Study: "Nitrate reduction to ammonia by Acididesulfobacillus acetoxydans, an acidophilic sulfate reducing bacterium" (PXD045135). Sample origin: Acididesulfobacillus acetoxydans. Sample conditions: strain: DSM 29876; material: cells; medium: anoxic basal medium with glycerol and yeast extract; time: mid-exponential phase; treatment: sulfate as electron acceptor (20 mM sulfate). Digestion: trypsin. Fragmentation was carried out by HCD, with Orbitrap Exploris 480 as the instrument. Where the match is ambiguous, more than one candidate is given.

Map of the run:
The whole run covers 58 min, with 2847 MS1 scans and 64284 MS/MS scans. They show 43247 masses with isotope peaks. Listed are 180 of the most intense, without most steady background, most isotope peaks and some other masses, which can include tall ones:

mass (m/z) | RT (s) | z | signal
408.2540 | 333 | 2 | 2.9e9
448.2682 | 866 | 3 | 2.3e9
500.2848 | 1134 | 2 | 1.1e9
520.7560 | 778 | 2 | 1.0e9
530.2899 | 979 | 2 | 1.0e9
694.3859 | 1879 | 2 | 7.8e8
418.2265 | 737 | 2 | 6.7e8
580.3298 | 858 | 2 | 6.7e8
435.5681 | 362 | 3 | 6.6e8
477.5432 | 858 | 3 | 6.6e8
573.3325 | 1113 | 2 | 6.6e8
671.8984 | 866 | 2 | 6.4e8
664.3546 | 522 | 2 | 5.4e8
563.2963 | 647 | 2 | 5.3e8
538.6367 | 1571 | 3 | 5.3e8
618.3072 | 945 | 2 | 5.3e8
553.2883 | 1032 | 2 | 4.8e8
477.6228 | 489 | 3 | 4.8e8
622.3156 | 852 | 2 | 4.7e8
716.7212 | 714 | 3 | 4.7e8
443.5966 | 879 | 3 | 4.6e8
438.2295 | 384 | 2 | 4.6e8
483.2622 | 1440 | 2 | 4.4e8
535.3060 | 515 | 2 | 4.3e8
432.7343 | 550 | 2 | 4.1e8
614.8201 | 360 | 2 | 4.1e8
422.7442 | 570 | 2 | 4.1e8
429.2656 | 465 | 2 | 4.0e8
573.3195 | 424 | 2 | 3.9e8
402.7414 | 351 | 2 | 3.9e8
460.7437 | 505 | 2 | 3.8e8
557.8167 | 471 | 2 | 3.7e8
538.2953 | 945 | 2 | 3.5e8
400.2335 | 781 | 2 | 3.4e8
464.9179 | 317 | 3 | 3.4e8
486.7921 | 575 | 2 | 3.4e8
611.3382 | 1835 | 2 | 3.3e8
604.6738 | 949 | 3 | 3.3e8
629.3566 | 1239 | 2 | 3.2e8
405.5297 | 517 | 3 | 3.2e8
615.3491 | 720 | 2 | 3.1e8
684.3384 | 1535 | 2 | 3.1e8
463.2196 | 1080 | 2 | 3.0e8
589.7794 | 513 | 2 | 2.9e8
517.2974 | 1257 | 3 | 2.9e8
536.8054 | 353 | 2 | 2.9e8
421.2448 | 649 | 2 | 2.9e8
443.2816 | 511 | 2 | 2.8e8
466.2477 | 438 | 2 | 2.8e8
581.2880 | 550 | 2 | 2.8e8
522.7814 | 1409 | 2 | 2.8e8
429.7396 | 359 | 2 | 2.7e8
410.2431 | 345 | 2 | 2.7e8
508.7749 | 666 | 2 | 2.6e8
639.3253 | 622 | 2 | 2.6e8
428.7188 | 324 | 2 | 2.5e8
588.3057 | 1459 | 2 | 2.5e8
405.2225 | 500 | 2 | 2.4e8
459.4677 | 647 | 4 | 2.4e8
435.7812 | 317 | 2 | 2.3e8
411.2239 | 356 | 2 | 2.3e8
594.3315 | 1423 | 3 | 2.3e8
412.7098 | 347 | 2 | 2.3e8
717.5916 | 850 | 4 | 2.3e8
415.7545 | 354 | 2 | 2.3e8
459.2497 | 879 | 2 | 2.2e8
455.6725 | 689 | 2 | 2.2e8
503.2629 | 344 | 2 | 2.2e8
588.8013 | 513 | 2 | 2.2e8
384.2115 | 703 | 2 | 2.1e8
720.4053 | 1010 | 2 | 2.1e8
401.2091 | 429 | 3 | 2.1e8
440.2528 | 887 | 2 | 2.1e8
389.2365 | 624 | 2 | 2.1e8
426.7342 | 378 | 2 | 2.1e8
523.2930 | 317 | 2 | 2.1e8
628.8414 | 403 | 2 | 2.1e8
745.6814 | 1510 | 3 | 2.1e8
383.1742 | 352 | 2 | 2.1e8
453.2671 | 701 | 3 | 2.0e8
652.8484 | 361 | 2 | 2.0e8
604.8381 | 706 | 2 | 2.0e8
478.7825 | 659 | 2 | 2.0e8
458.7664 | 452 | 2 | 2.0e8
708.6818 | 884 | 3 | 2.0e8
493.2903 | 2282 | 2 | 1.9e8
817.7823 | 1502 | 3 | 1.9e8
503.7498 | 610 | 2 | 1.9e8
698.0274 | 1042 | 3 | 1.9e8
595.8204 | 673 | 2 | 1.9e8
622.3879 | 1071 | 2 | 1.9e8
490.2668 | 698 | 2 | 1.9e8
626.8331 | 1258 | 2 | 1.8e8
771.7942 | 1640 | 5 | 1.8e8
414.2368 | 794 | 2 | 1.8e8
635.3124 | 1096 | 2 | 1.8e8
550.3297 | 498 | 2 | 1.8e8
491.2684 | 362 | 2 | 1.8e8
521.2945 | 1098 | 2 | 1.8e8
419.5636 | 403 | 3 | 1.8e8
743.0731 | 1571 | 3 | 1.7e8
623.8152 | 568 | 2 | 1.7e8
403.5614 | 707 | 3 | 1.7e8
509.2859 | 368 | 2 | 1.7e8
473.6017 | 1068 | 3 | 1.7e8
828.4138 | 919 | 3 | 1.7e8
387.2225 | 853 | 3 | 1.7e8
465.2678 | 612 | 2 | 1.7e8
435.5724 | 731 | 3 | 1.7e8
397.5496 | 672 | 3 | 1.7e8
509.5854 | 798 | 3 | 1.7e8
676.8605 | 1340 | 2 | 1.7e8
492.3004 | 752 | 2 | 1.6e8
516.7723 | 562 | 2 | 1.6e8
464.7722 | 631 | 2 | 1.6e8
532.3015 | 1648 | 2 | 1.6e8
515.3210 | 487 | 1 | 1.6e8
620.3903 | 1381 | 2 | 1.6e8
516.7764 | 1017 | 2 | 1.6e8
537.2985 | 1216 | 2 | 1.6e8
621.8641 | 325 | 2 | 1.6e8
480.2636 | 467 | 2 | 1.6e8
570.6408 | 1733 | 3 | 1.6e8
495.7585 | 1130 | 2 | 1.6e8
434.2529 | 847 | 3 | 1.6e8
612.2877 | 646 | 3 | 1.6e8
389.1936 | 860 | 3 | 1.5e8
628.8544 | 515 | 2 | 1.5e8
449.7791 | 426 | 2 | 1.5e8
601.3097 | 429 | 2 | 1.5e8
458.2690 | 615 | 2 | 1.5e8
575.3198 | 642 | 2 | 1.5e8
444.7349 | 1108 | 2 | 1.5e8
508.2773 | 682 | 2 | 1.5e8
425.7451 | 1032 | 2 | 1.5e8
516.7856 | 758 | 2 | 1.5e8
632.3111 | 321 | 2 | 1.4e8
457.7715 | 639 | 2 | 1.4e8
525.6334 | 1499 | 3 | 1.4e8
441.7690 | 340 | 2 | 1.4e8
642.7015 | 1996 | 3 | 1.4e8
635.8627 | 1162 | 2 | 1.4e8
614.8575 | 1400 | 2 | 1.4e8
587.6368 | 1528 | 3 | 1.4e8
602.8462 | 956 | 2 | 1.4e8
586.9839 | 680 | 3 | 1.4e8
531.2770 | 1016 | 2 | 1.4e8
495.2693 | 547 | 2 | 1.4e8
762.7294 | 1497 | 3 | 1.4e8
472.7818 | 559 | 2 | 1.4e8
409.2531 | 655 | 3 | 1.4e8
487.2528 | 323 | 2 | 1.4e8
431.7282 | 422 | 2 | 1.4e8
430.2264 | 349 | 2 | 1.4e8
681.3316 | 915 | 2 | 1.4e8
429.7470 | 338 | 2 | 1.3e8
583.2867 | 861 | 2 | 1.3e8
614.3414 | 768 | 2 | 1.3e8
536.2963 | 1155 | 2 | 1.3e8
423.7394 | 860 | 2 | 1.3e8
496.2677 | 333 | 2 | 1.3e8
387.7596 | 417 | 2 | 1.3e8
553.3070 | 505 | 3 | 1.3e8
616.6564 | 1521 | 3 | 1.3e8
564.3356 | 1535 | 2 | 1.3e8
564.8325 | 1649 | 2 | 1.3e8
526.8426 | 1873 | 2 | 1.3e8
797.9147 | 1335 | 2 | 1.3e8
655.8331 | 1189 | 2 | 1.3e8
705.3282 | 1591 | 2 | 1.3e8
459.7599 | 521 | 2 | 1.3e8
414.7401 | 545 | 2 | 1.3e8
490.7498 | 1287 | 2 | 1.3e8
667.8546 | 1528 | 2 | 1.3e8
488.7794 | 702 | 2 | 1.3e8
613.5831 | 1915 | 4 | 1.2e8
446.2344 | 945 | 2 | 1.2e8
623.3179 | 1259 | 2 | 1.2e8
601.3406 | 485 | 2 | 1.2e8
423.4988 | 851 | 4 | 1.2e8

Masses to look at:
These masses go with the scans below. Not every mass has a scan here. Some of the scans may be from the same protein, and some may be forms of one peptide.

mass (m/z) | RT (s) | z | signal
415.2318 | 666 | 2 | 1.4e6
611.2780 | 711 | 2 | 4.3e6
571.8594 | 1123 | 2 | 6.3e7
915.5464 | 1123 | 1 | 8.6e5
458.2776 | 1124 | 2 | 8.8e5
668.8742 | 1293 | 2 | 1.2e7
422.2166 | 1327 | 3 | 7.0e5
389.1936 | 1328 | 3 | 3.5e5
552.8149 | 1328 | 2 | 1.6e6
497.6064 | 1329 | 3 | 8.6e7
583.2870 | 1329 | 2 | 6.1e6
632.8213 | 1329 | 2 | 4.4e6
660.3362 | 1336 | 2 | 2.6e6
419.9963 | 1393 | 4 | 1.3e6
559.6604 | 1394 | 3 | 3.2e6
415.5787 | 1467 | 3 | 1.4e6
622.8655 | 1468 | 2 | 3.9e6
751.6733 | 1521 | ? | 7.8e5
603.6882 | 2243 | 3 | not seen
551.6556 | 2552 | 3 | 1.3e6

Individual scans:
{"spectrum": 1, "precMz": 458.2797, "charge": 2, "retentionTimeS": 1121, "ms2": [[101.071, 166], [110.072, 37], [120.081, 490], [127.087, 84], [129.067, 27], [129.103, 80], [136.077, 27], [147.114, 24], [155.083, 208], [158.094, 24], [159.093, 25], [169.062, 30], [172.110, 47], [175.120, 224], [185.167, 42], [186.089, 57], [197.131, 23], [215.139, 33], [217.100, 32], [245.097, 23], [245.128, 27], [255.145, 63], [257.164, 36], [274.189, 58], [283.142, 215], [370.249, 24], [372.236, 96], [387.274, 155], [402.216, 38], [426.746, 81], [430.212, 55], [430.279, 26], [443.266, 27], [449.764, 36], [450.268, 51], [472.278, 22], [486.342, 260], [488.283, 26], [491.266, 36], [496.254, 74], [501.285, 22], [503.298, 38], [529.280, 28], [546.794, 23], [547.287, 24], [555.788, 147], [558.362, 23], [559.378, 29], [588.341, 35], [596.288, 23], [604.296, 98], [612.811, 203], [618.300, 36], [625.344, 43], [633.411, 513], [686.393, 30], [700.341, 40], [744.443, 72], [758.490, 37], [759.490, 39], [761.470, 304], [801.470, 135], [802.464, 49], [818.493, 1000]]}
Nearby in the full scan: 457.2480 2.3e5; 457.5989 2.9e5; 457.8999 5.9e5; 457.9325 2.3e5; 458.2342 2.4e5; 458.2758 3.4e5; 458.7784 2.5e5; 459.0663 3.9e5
Call: PGQFVIVR - confident
Source protein: Cytochrome-c3 hydrogenase, gamma subunit (DEACI_2508, A0A8S0WPS0)
Peak annotations:
- 175.120: y1
- 274.189: y2
- 387.274: y3
- 486.342: y4
- 633.411: y5
- 761.470: y6
- 818.493: y7
- 155.083: b2
- 283.142: b3
- 430.212: b4
- 529.280: b5
- 158.094: y1-NH3
- 257.164: y2-NH3
- 370.249: y3-NH3
- 744.443: y6-NH3
- 801.470: y7-NH3
- 127.087: a2
- 255.145: a3
- 402.216: a4
- 501.285: a5
- 449.764: precursor-NH3²⁺
- 186.089: internal GQ
- 101.071: immonium Q
- 120.081: immonium F

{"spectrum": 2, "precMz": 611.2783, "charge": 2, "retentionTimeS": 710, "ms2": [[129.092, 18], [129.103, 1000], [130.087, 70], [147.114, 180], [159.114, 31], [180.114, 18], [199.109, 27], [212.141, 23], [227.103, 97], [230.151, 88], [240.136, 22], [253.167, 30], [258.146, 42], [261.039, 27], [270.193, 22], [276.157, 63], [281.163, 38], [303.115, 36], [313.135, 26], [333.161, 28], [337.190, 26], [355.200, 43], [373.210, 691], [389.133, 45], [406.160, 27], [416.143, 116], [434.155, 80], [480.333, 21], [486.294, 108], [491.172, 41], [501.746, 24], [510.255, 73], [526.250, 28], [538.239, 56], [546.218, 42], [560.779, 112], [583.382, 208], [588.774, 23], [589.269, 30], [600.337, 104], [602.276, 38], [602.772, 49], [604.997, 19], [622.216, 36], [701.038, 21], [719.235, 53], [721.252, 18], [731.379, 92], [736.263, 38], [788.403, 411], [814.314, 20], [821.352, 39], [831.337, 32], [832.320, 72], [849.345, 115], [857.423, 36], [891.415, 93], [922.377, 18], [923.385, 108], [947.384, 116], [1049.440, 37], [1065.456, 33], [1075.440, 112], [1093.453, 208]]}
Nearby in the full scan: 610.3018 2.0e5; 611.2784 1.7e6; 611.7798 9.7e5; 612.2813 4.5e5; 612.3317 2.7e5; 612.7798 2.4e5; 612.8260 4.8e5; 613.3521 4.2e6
Call: not identified

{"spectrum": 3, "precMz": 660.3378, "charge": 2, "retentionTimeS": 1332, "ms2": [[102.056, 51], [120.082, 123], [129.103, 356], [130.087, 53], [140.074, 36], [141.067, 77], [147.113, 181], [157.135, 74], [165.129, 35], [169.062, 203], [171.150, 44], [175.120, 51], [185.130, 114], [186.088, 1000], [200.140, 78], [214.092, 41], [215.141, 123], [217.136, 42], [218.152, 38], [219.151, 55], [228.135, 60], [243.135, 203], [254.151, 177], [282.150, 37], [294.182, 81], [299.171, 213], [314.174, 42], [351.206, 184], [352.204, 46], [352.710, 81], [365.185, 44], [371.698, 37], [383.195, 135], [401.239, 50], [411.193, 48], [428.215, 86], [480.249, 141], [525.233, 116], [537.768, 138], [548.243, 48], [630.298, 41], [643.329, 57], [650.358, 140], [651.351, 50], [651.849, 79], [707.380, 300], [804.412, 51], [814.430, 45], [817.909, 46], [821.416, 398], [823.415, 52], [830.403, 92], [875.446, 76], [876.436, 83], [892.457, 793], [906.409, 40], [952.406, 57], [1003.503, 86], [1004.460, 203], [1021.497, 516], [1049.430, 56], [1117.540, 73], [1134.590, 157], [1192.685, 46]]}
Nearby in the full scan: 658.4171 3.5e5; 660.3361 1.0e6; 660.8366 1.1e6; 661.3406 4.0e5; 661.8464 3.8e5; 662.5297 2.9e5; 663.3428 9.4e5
Call: ANLEANGGLEGFK - confident
Source protein: Trigger factor (tig, A0A8S0Y1G2)
Peak annotations:
- 147.113: y1
- 294.182: y2
- 351.206: y3
- 480.249: y4
- 650.358: y6
- 707.380: y7
- 821.416: y8
- 892.457: y9
- 1021.497: y10
- 1134.590: y11
- 186.088: b2
- 299.171: b3
- 428.215: b4
- 129.103: y1-H2O
- 130.087: y1-NH3
- 1003.503: y10-H2O
- 1004.460: y10-NH3
- 1117.540: y11-NH3
- 169.062: b2-NH3
- 282.150: b3-NH3
- 411.193: b4-NH3
- 200.140: internal NL-CO
- 215.141: internal LE-CO
- 228.135: internal NL
- 243.135: internal LE
- 314.174: internal LEA
- 102.056: immonium E
- 120.082: immonium F

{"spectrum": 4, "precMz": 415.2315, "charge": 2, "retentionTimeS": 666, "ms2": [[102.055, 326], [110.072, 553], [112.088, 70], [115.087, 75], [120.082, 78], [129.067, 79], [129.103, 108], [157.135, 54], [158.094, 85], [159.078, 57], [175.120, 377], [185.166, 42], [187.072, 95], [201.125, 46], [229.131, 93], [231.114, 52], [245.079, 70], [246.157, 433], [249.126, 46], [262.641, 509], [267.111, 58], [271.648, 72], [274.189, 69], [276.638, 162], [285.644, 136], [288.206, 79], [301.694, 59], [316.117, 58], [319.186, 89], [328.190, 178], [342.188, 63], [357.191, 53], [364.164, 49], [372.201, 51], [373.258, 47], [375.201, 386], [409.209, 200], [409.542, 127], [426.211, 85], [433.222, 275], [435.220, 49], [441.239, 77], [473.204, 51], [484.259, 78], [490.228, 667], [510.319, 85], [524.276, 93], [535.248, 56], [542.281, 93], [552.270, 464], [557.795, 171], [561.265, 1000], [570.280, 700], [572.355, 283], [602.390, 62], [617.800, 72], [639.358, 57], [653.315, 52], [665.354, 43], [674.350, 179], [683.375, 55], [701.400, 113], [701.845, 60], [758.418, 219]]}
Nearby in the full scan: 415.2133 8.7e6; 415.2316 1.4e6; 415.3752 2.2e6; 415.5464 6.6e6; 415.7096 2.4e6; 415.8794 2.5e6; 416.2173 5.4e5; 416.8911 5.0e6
Call: AGEGNILR - probable
Source protein: Cro/C1-type HTH domain profile (DEACI_0379, A0A8S0WQA8)
Peak annotations:
- 175.120: y1
- 288.206: y2
- 572.355: y5
- 701.400: y6
- 758.418: y7
- 129.067: b2
- 158.094: y1-NH3
- 102.055: immonium E
- 112.088: immonium R-NH3
Another precursor seems to contribute: EFRHLADEAR [z=3] - y2 246.157, y3 375.201, b3 433.222, y4 490.228, y5 561.265, b4 570.280, y6 674.350

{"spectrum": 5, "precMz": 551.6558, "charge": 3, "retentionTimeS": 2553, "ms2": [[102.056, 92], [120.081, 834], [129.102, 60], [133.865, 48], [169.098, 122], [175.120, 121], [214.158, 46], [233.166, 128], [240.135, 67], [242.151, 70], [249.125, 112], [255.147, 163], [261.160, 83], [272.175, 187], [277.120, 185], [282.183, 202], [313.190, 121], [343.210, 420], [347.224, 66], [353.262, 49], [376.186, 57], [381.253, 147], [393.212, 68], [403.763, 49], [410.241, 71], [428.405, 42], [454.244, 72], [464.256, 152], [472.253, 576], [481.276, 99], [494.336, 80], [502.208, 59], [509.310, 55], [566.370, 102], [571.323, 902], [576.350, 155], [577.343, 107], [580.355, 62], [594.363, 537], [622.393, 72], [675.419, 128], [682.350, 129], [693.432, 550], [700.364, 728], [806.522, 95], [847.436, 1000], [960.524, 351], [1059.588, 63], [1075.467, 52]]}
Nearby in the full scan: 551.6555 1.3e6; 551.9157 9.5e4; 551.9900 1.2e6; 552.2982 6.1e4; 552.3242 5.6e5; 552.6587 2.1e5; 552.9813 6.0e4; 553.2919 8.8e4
Call: QLAPAIVLFEVEAPR - confident
Source protein: Cytochrome-c3 hydrogenase, gamma subunit (DEACI_2508, A0A8S0WPS0)
Peak annotations:
- 175.120: y1
- 272.175: y2
- 343.210: y3
- 472.253: y4
- 571.323: y5
- 700.364: y6
- 847.436: y7
- 960.524: y8
- 1059.588: y9
- 242.151: b2
- 313.190: b3
- 410.241: b4
- 481.276: b5
- 594.363: b6
- 693.432: b7
- 806.522: b8
- 255.147: y2-NH3
- 454.244: y4-H2O
- 682.350: y6-H2O
- 393.212: b4-NH3
- 464.256: b5-NH3
- 576.350: b6-H2O
- 577.343: b6-NH3
- 675.419: b7-H2O
- 214.158: a2
- 566.370: a6
- 169.098: internal AP
- 233.166: internal LF-CO
- 240.135: internal APA
- 249.125: internal FE-CO
- 261.160: internal LF
- 277.120: internal FE
- 282.183: internal LAP
- 376.186: internal FEV
- 381.253: internal PAIV
- 494.336: internal PAIVL
- 102.056: immonium E
- 120.081: immonium F

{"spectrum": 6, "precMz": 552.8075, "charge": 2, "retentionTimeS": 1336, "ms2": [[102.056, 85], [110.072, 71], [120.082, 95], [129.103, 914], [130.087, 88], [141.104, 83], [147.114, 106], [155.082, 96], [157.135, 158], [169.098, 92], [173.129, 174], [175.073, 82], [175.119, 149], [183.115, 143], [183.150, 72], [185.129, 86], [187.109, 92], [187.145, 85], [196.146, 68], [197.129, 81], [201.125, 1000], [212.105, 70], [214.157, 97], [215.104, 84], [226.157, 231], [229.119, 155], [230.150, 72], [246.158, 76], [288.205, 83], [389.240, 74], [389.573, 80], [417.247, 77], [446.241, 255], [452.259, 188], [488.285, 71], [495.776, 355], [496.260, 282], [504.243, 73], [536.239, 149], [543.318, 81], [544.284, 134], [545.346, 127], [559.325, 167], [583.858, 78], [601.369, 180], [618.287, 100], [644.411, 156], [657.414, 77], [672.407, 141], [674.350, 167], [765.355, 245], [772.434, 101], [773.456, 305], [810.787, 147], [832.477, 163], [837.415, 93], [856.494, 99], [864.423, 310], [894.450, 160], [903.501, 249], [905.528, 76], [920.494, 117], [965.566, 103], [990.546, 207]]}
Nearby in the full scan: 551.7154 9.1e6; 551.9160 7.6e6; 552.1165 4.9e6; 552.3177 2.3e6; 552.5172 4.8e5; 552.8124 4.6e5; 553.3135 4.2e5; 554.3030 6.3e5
Call: ALM[+15.9949]TALEIAR - probable
Source protein: Universal stress protein (DEACI_0687, A0A8S0W1W5)
Peak annotations:
- 175.119: y1
- 246.158: y2
- 488.285: y4
- 601.369: y5
- 672.407: y6
- 773.456: y7
- 920.494: y8
- 185.129: b2
- 504.243: b5
- 856.494: y8-CH4SO
- 157.135: a2
- 102.056: immonium E

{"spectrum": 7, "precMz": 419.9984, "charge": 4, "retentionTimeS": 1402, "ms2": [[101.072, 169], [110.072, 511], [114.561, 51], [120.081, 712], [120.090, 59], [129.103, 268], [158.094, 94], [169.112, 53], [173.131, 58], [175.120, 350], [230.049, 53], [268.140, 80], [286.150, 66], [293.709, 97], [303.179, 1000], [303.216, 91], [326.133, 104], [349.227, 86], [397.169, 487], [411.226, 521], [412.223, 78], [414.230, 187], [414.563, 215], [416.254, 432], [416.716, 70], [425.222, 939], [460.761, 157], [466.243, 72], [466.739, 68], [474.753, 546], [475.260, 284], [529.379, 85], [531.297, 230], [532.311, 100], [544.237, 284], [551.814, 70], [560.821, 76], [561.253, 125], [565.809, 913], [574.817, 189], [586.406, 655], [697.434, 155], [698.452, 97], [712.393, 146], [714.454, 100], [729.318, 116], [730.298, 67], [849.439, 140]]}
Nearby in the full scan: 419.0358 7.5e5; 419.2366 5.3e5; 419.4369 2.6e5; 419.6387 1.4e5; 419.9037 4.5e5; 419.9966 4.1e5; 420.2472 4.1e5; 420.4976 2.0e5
Call: ALREAGNHVISILGAR - probable
Source protein: Cytochrome-c3 hydrogenase, gamma subunit (DEACI_2508, A0A8S0WPS0)
Peak annotations:
- 175.120: y1
- 303.179: y3
- 849.439: b8
- 425.222: b8²⁺
- 474.753: b9²⁺
- 531.297: b10²⁺
- 574.817: b11²⁺
- 158.094: y1-NH3
- 286.150: y3-NH3
- 466.243: b9-NH3²⁺
- 565.809: b11-H2O²⁺
- 110.072: immonium H
Another precursor seems to contribute: HGMAFQGLLKR [z=3] - y2 303.216, b4 397.169, b5 544.237, y5 586.406, b7 729.318

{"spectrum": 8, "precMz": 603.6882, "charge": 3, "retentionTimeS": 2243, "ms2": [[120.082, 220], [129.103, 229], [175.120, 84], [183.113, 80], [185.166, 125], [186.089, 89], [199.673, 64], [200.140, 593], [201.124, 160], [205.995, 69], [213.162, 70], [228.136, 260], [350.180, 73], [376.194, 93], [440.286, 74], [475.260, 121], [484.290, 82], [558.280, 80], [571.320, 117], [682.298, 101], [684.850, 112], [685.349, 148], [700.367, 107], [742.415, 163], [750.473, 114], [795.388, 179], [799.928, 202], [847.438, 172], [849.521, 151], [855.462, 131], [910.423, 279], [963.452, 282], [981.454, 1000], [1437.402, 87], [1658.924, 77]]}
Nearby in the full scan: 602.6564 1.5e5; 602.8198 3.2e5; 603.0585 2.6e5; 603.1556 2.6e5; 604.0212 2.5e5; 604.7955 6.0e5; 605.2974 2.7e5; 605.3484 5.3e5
Against scan 5, this peptide measures about 156.10 Da heavier. Recurring here: that scan's y1, y5, y6 and y7. Shifted by that mass: scan 5's b6 to 750.473 (b7 here), b7 to 849.521 (b8 here).
Call: RQLAPAIVLFEVEAPR - probable
Source protein: Cytochrome-c3 hydrogenase, gamma subunit (DEACI_2508, A0A8S0WPS0)
Peak annotations:
- 175.120: y1
- 571.320: y5
- 700.367: y6
- 847.438: y7
- 750.473: b7
- 849.521: b8
- 120.082: immonium F

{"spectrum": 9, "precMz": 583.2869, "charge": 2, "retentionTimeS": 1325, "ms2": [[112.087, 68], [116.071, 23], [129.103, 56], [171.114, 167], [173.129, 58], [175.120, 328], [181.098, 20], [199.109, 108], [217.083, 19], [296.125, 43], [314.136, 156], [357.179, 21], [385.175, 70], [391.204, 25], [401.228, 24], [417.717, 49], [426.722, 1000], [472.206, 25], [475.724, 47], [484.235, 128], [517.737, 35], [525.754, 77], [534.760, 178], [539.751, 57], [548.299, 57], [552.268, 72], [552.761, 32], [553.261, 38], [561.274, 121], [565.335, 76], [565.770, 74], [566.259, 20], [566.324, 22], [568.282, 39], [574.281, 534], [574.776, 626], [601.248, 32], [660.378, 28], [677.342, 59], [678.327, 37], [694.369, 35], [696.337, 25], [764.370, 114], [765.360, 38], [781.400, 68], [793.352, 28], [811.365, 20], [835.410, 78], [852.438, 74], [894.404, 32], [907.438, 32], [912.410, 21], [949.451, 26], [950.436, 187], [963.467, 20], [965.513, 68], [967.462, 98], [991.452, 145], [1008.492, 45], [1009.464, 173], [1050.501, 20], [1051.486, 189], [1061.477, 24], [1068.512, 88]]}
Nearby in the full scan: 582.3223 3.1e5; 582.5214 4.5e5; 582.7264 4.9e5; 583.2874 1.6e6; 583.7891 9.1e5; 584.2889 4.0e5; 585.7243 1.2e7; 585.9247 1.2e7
Call: PTDASEFSRR - confident
Source protein: Universal stress protein (DEACI_0687, A0A8S0W1W5)
Peak annotations:
- 175.120: y1
- 694.369: y5
- 781.400: y6
- 391.204: y6²⁺
- 852.438: y7
- 426.722: y7²⁺
- 967.462: y8
- 484.235: y8²⁺
- 1068.512: y9
- 534.760: y9²⁺
- 199.109: b2
- 314.136: b3
- 385.175: b4
- 472.206: b5
- 601.248: b6
- 991.452: b9
- 401.228: y3-NH3
- 548.299: y4-NH3
- 677.342: y5-NH3
- 764.370: y6-NH3
- 835.410: y7-NH3
- 417.717: y7-H2O²⁺
- 949.451: y8-H2O
- 950.436: y8-NH3
- 475.724: y8-NH3²⁺
- 1050.501: y9-H2O
- 1051.486: y9-NH3
- 525.754: y9-H2O²⁺
- 181.098: b2-H2O
- 296.125: b3-H2O
- 171.114: a2
- 357.179: a4
- 574.281: precursor-H2O²⁺
- 574.776: precursor-NH3²⁺
- 217.083: internal TD
- 112.087: immonium R-NH3

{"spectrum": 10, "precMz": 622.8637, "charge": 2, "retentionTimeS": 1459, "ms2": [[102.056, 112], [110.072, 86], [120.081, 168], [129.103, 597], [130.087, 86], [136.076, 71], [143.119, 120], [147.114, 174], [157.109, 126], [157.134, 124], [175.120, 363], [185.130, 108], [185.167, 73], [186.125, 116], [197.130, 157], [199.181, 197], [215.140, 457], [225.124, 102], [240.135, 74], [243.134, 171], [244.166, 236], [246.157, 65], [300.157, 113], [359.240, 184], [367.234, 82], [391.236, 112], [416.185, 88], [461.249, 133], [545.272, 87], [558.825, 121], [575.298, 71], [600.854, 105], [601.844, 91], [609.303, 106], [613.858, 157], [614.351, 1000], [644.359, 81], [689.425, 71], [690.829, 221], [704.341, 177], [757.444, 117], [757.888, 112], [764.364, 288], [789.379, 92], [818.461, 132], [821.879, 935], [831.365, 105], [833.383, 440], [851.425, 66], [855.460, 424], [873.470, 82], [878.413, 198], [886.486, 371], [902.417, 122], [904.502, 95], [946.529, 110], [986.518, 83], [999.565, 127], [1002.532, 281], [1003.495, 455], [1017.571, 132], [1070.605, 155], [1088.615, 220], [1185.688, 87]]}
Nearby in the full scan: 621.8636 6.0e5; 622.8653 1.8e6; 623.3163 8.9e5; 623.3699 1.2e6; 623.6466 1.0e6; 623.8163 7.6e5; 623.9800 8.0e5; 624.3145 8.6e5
Compared with scan 6, the neutral mass is about 140.11 Da heavier. Recurring here: scan 6's y1 and y2. Shifted by that mass: scan 6's b5 to 644.359 (b6 here).
Call: RALMTALEIAR - confident
Source protein: Universal stress protein (DEACI_0687, A0A8S0W1W5)
Peak annotations:
- 175.120: y1
- 246.157: y2
- 359.240: y3
- 904.502: y8
- 1017.571: y9
- 1088.615: y10
- 644.359: b6
- 757.444: b7
- 886.486: b8
- 999.565: b9
- 1070.605: b10
- 157.109: y1-H2O
- 613.858: precursor-H2O²⁺
- 614.351: precursor-NH3²⁺
- 102.056: immonium E
Another precursor seems to contribute: ELGLEENWQK [z=2] - y1 147.114, b2 243.134, b3 300.157, y3 461.249, y4 575.298, y5 704.341, y6 833.383, y8 1003.495

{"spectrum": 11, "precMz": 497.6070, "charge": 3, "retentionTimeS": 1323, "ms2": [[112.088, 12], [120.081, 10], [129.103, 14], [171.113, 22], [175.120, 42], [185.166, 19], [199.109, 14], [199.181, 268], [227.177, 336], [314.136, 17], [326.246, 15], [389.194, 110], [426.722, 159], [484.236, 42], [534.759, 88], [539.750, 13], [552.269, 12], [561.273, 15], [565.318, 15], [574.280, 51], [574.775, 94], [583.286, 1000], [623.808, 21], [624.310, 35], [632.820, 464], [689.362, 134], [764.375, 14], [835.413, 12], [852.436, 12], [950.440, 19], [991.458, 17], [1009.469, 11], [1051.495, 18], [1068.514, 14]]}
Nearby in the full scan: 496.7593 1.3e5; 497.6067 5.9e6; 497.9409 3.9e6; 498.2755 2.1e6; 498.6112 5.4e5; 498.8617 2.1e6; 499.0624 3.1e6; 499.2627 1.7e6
Against scan 9, the neutral mass is about 325.24 Da heavier. The two peak together, so the shorter may have broken off the longer in the ion source. Shared peaks include scan 9's y1, y7, y7²⁺, y8²⁺, y9 and y9²⁺.
Call: ILVPTDASEFSRR - confident
Source protein: Universal stress protein (DEACI_0687, A0A8S0W1W5)
Peak annotations:
- 175.120: y1
- 565.318: y4
- 852.436: y7
- 426.722: y7²⁺
- 484.236: y8²⁺
- 1068.514: y9
- 534.759: y9²⁺
- 583.286: y10²⁺
- 389.194: y10³⁺
- 632.820: y11²⁺
- 689.362: y12²⁺
- 227.177: b2
- 326.246: b3
- 764.375: y6-NH3
- 835.413: y7-NH3
- 950.440: y8-NH3
- 1051.495: y9-NH3
- 574.280: y10-H2O²⁺
- 574.775: y10-NH3²⁺
- 624.310: y11-NH3²⁺
- 199.181: a2
- 171.113: internal PT-CO
- 199.109: internal PT
- 314.136: internal PTD
- 112.088: immonium R-NH3
- 120.081: immonium F

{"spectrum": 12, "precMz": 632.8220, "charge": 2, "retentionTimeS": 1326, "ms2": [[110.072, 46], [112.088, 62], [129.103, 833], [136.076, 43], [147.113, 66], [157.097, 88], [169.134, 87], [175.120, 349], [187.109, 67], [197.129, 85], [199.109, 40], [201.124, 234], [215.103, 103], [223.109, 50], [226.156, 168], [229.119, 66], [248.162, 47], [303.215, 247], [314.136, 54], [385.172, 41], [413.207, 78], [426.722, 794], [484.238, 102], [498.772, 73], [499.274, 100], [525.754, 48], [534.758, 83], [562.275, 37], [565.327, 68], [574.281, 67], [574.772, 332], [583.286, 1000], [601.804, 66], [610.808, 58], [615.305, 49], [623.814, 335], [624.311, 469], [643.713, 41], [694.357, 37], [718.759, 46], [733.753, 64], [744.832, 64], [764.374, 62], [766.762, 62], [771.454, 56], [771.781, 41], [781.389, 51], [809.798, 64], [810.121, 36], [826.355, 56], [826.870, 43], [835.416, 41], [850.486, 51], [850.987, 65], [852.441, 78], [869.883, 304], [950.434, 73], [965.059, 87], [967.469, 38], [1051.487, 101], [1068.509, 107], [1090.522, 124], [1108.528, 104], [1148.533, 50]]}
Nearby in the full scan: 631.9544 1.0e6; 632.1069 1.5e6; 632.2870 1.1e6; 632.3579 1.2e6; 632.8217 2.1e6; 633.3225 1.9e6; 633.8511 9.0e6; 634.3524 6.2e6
Compared with scan 9, the neutral mass is about 99.07 Da heavier. The two peak together, so the shorter may have broken off the longer in the ion source. Recurring here: scan 9's y1, y5, y6, y7, y7²⁺, y8, y9 and y9²⁺. Shifted by that mass: that scan's b3 to 413.207 (b4 here), b4 to 484.238 (b5 here), b9 to 1090.522 (b10 here).
Call: VPTDASEFSRR - confident
Source protein: Universal stress protein (DEACI_0687, A0A8S0W1W5)
Peak annotations:
- 175.120: y1
- 565.327: y4
- 694.357: y5
- 781.389: y6
- 852.441: y7
- 426.722: y7²⁺
- 967.469: y8
- 1068.509: y9
- 534.758: y9²⁺
- 583.286: y10²⁺
- 197.129: b2
- 413.207: b4
- 484.238: b5
- 1090.522: b10
- 764.374: y6-NH3
- 835.416: y7-NH3
- 950.434: y8-NH3
- 1051.487: y9-NH3
- 525.754: y9-H2O²⁺
- 1148.533: y10-NH3
- 574.281: y10-H2O²⁺
- 574.772: y10-NH3²⁺
- 169.134: a2
- 623.814: precursor-H2O²⁺
- 624.311: precursor-NH3²⁺
- 199.109: internal PT
- 314.136: internal PTD
- 385.172: internal PTDA
- 112.088: immonium R-NH3

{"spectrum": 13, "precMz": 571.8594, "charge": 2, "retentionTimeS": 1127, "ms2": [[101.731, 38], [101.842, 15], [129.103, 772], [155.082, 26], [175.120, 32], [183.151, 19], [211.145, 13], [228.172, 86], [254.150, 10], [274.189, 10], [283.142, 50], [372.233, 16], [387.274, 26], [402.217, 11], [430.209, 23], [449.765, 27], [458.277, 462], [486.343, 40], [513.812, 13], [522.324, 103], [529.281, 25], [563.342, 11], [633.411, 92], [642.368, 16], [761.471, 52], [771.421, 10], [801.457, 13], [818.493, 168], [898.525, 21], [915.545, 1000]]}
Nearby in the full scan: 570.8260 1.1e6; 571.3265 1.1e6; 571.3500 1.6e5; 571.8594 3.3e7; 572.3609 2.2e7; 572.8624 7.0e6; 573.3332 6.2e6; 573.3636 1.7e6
Against scan 1, this peptide measures about 227.16 Da heavier. Recurring here: scan 1's y1, y2, y3, y4, y5, y6 and y7.
Call: VKPGQFVIVR - confident
Source protein: Cytochrome-c3 hydrogenase, gamma subunit (DEACI_2508, A0A8S0WPS0)
Peak annotations:
- 175.120: y1
- 274.189: y2
- 387.274: y3
- 486.343: y4
- 633.411: y5
- 761.471: y6
- 818.493: y7
- 915.545: y8
- 458.277: y8²⁺
- 522.324: y9²⁺
- 228.172: b2
- 898.525: y8-NH3
- 449.765: y8-NH3²⁺
- 513.812: y9-NH3²⁺
- 211.145: b2-NH3
- 563.342: precursor-NH3²⁺
- 155.082: internal PG
- 283.142: internal PGQ
- 430.209: internal PGQF
- 529.281: internal PGQFV
- 642.368: internal PGQFVI

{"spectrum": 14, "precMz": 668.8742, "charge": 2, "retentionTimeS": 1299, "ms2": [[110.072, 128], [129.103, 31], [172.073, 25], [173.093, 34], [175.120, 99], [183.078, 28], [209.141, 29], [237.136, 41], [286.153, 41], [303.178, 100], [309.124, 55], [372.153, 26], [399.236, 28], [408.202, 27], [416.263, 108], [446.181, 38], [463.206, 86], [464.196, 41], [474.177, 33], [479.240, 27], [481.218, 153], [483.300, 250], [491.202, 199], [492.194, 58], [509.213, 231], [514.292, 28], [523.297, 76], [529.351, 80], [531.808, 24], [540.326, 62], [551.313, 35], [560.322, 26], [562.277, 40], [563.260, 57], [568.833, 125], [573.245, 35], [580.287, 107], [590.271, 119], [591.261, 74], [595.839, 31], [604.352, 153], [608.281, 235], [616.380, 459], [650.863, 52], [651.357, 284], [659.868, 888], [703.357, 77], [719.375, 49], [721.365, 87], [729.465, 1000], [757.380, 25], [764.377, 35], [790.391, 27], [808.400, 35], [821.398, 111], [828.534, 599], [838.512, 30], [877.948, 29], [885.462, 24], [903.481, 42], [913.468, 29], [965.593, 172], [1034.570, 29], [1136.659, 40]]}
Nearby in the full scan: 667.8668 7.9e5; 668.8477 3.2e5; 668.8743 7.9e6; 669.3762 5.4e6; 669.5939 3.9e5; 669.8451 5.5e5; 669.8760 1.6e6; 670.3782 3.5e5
Against scan 7, this peptide measures about 340.23 Da lighter. Shared peaks include that scan's y1 and y3. Moved by the same mass: that scan's b8 to 509.213 (b5 here).
Call: EAGNHVISILGAR - confident
Source protein: Cytochrome-c3 hydrogenase, gamma subunit (DEACI_2508, A0A8S0WPS0)
Peak annotations:
- 175.120: y1
- 303.178: y3
- 416.263: y4
- 529.351: y5
- 616.380: y6
- 729.465: y7
- 828.534: y8
- 965.593: y9
- 483.300: y9²⁺
- 540.326: y10²⁺
- 1136.659: y11
- 568.833: y11²⁺
- 604.352: y12²⁺
- 372.153: b4
- 509.213: b5
- 608.281: b6
- 721.365: b7
- 808.400: b8
- 1034.570: b10
- 286.153: y3-NH3
- 399.236: y4-NH3
- 531.808: y10-NH3²⁺
- 560.322: y11-NH3²⁺
- 595.839: y12-NH3²⁺
- 183.078: b2-H2O
- 491.202: b5-H2O
- 590.271: b6-H2O
- 591.261: b6-NH3
- 703.357: b7-H2O
- 790.391: b8-H2O
- 903.481: b9-H2O
- 173.093: a2
- 481.218: a5
- 580.287: a6
- 659.868: precursor-H2O²⁺
- 172.073: internal GN
- 209.141: internal HV-CO
- 237.136: internal HV
- 408.202: internal GNHV
- 110.072: immonium H

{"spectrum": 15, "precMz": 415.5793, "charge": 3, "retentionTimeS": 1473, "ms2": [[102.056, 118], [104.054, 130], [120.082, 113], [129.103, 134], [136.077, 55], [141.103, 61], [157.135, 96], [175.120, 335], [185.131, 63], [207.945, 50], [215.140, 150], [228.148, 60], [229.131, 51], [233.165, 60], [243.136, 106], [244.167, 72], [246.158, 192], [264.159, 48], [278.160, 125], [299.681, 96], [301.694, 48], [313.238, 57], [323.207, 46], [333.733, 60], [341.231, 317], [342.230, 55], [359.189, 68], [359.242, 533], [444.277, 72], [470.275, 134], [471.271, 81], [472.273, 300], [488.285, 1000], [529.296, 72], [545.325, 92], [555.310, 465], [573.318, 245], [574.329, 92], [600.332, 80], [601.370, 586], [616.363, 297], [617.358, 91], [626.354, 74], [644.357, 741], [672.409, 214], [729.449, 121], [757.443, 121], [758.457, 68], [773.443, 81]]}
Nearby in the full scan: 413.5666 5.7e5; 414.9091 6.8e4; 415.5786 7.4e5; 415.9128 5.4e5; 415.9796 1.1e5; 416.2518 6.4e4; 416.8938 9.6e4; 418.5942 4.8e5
Same neutral mass as scan 10, at another charge and at about the same time. The peaks in common include scan 10's b6, b7, y1, y2 and y3.
Call: RALMTALEIAR - confident
Source protein: Universal stress protein (DEACI_0687, A0A8S0W1W5)
Peak annotations:
- 175.120: y1
- 246.158: y2
- 359.242: y3
- 488.285: y4
- 601.370: y5
- 672.409: y6
- 228.148: b2
- 341.231: b3
- 472.273: b4
- 573.318: b5
- 644.357: b6
- 757.443: b7
- 229.131: y2-NH3
- 470.275: y4-H2O
- 555.310: b5-H2O
- 278.160: b5-H2O²⁺
- 626.354: b6-H2O
- 313.238: a3
- 444.277: a4
- 545.325: a5
- 616.363: a6
- 729.449: a7
- 157.135: internal AL-CO
- 185.131: internal AL
- 215.140: internal LE-CO
- 243.136: internal LE
- 102.056: immonium E
- 104.054: immonium M

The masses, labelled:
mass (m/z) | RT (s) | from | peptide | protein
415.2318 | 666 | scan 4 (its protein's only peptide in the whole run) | AGEGNILR | Cro/C1-type HTH domain profile (A0A8S0WQA8) (rests on one peptide)
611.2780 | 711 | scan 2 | no label | -
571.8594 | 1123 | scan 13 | VKPGQFVIVR | Cytochrome-c3 hydrogenase, gamma subunit (A0A8S0WPS0)
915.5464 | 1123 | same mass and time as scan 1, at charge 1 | PGQFVIVR | Cytochrome-c3 hydrogenase, gamma subunit (A0A8S0WPS0)
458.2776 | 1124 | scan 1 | PGQFVIVR | Cytochrome-c3 hydrogenase, gamma subunit (A0A8S0WPS0)
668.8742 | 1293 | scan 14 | EAGNHVISILGAR | Cytochrome-c3 hydrogenase, gamma subunit (A0A8S0WPS0)
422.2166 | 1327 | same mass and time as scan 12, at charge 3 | VPTDASEFSRR | Universal stress protein (A0A8S0W1W5)
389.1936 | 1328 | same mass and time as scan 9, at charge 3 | PTDASEFSRR | Universal stress protein (A0A8S0W1W5)
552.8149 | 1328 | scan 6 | ALM[+15.9949]TALEIAR | Universal stress protein (A0A8S0W1W5)
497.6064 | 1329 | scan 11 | ILVPTDASEFSRR | Universal stress protein (A0A8S0W1W5)
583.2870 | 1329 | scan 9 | PTDASEFSRR | Universal stress protein (A0A8S0W1W5)
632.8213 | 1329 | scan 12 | VPTDASEFSRR | Universal stress protein (A0A8S0W1W5)
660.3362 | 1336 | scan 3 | ANLEANGGLEGFK | tig
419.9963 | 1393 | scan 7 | ALREAGNHVISILGAR | Cytochrome-c3 hydrogenase, gamma subunit (A0A8S0WPS0)
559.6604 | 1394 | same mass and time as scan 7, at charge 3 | ALREAGNHVISILGAR | Cytochrome-c3 hydrogenase, gamma subunit (A0A8S0WPS0)
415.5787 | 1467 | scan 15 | RALMTALEIAR | Universal stress protein (A0A8S0W1W5)
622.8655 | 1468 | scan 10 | RALMTALEIAR | Universal stress protein (A0A8S0W1W5)
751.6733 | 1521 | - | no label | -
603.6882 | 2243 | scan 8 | RQLAPAIVLFEVEAPR | Cytochrome-c3 hydrogenase, gamma subunit (A0A8S0WPS0)
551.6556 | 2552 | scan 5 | QLAPAIVLFEVEAPR | Cytochrome-c3 hydrogenase, gamma subunit (A0A8S0WPS0)

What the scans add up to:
- Scans 1, 5, 7, 8, 13 and 14: 6 peptides of Cytochrome-c3 hydrogenase, gamma subunit (DEACI_2508, A0A8S0WPS0). These scans cover residues 10-25, 30-39 and 121-136 of its 281 residues.
- Scans 6, 9, 10, 11, 12 and 15: 5 peptides of Universal stress protein (DEACI_0687, A0A8S0W1W5). These scans cover residues 8-30 of its 145 residues.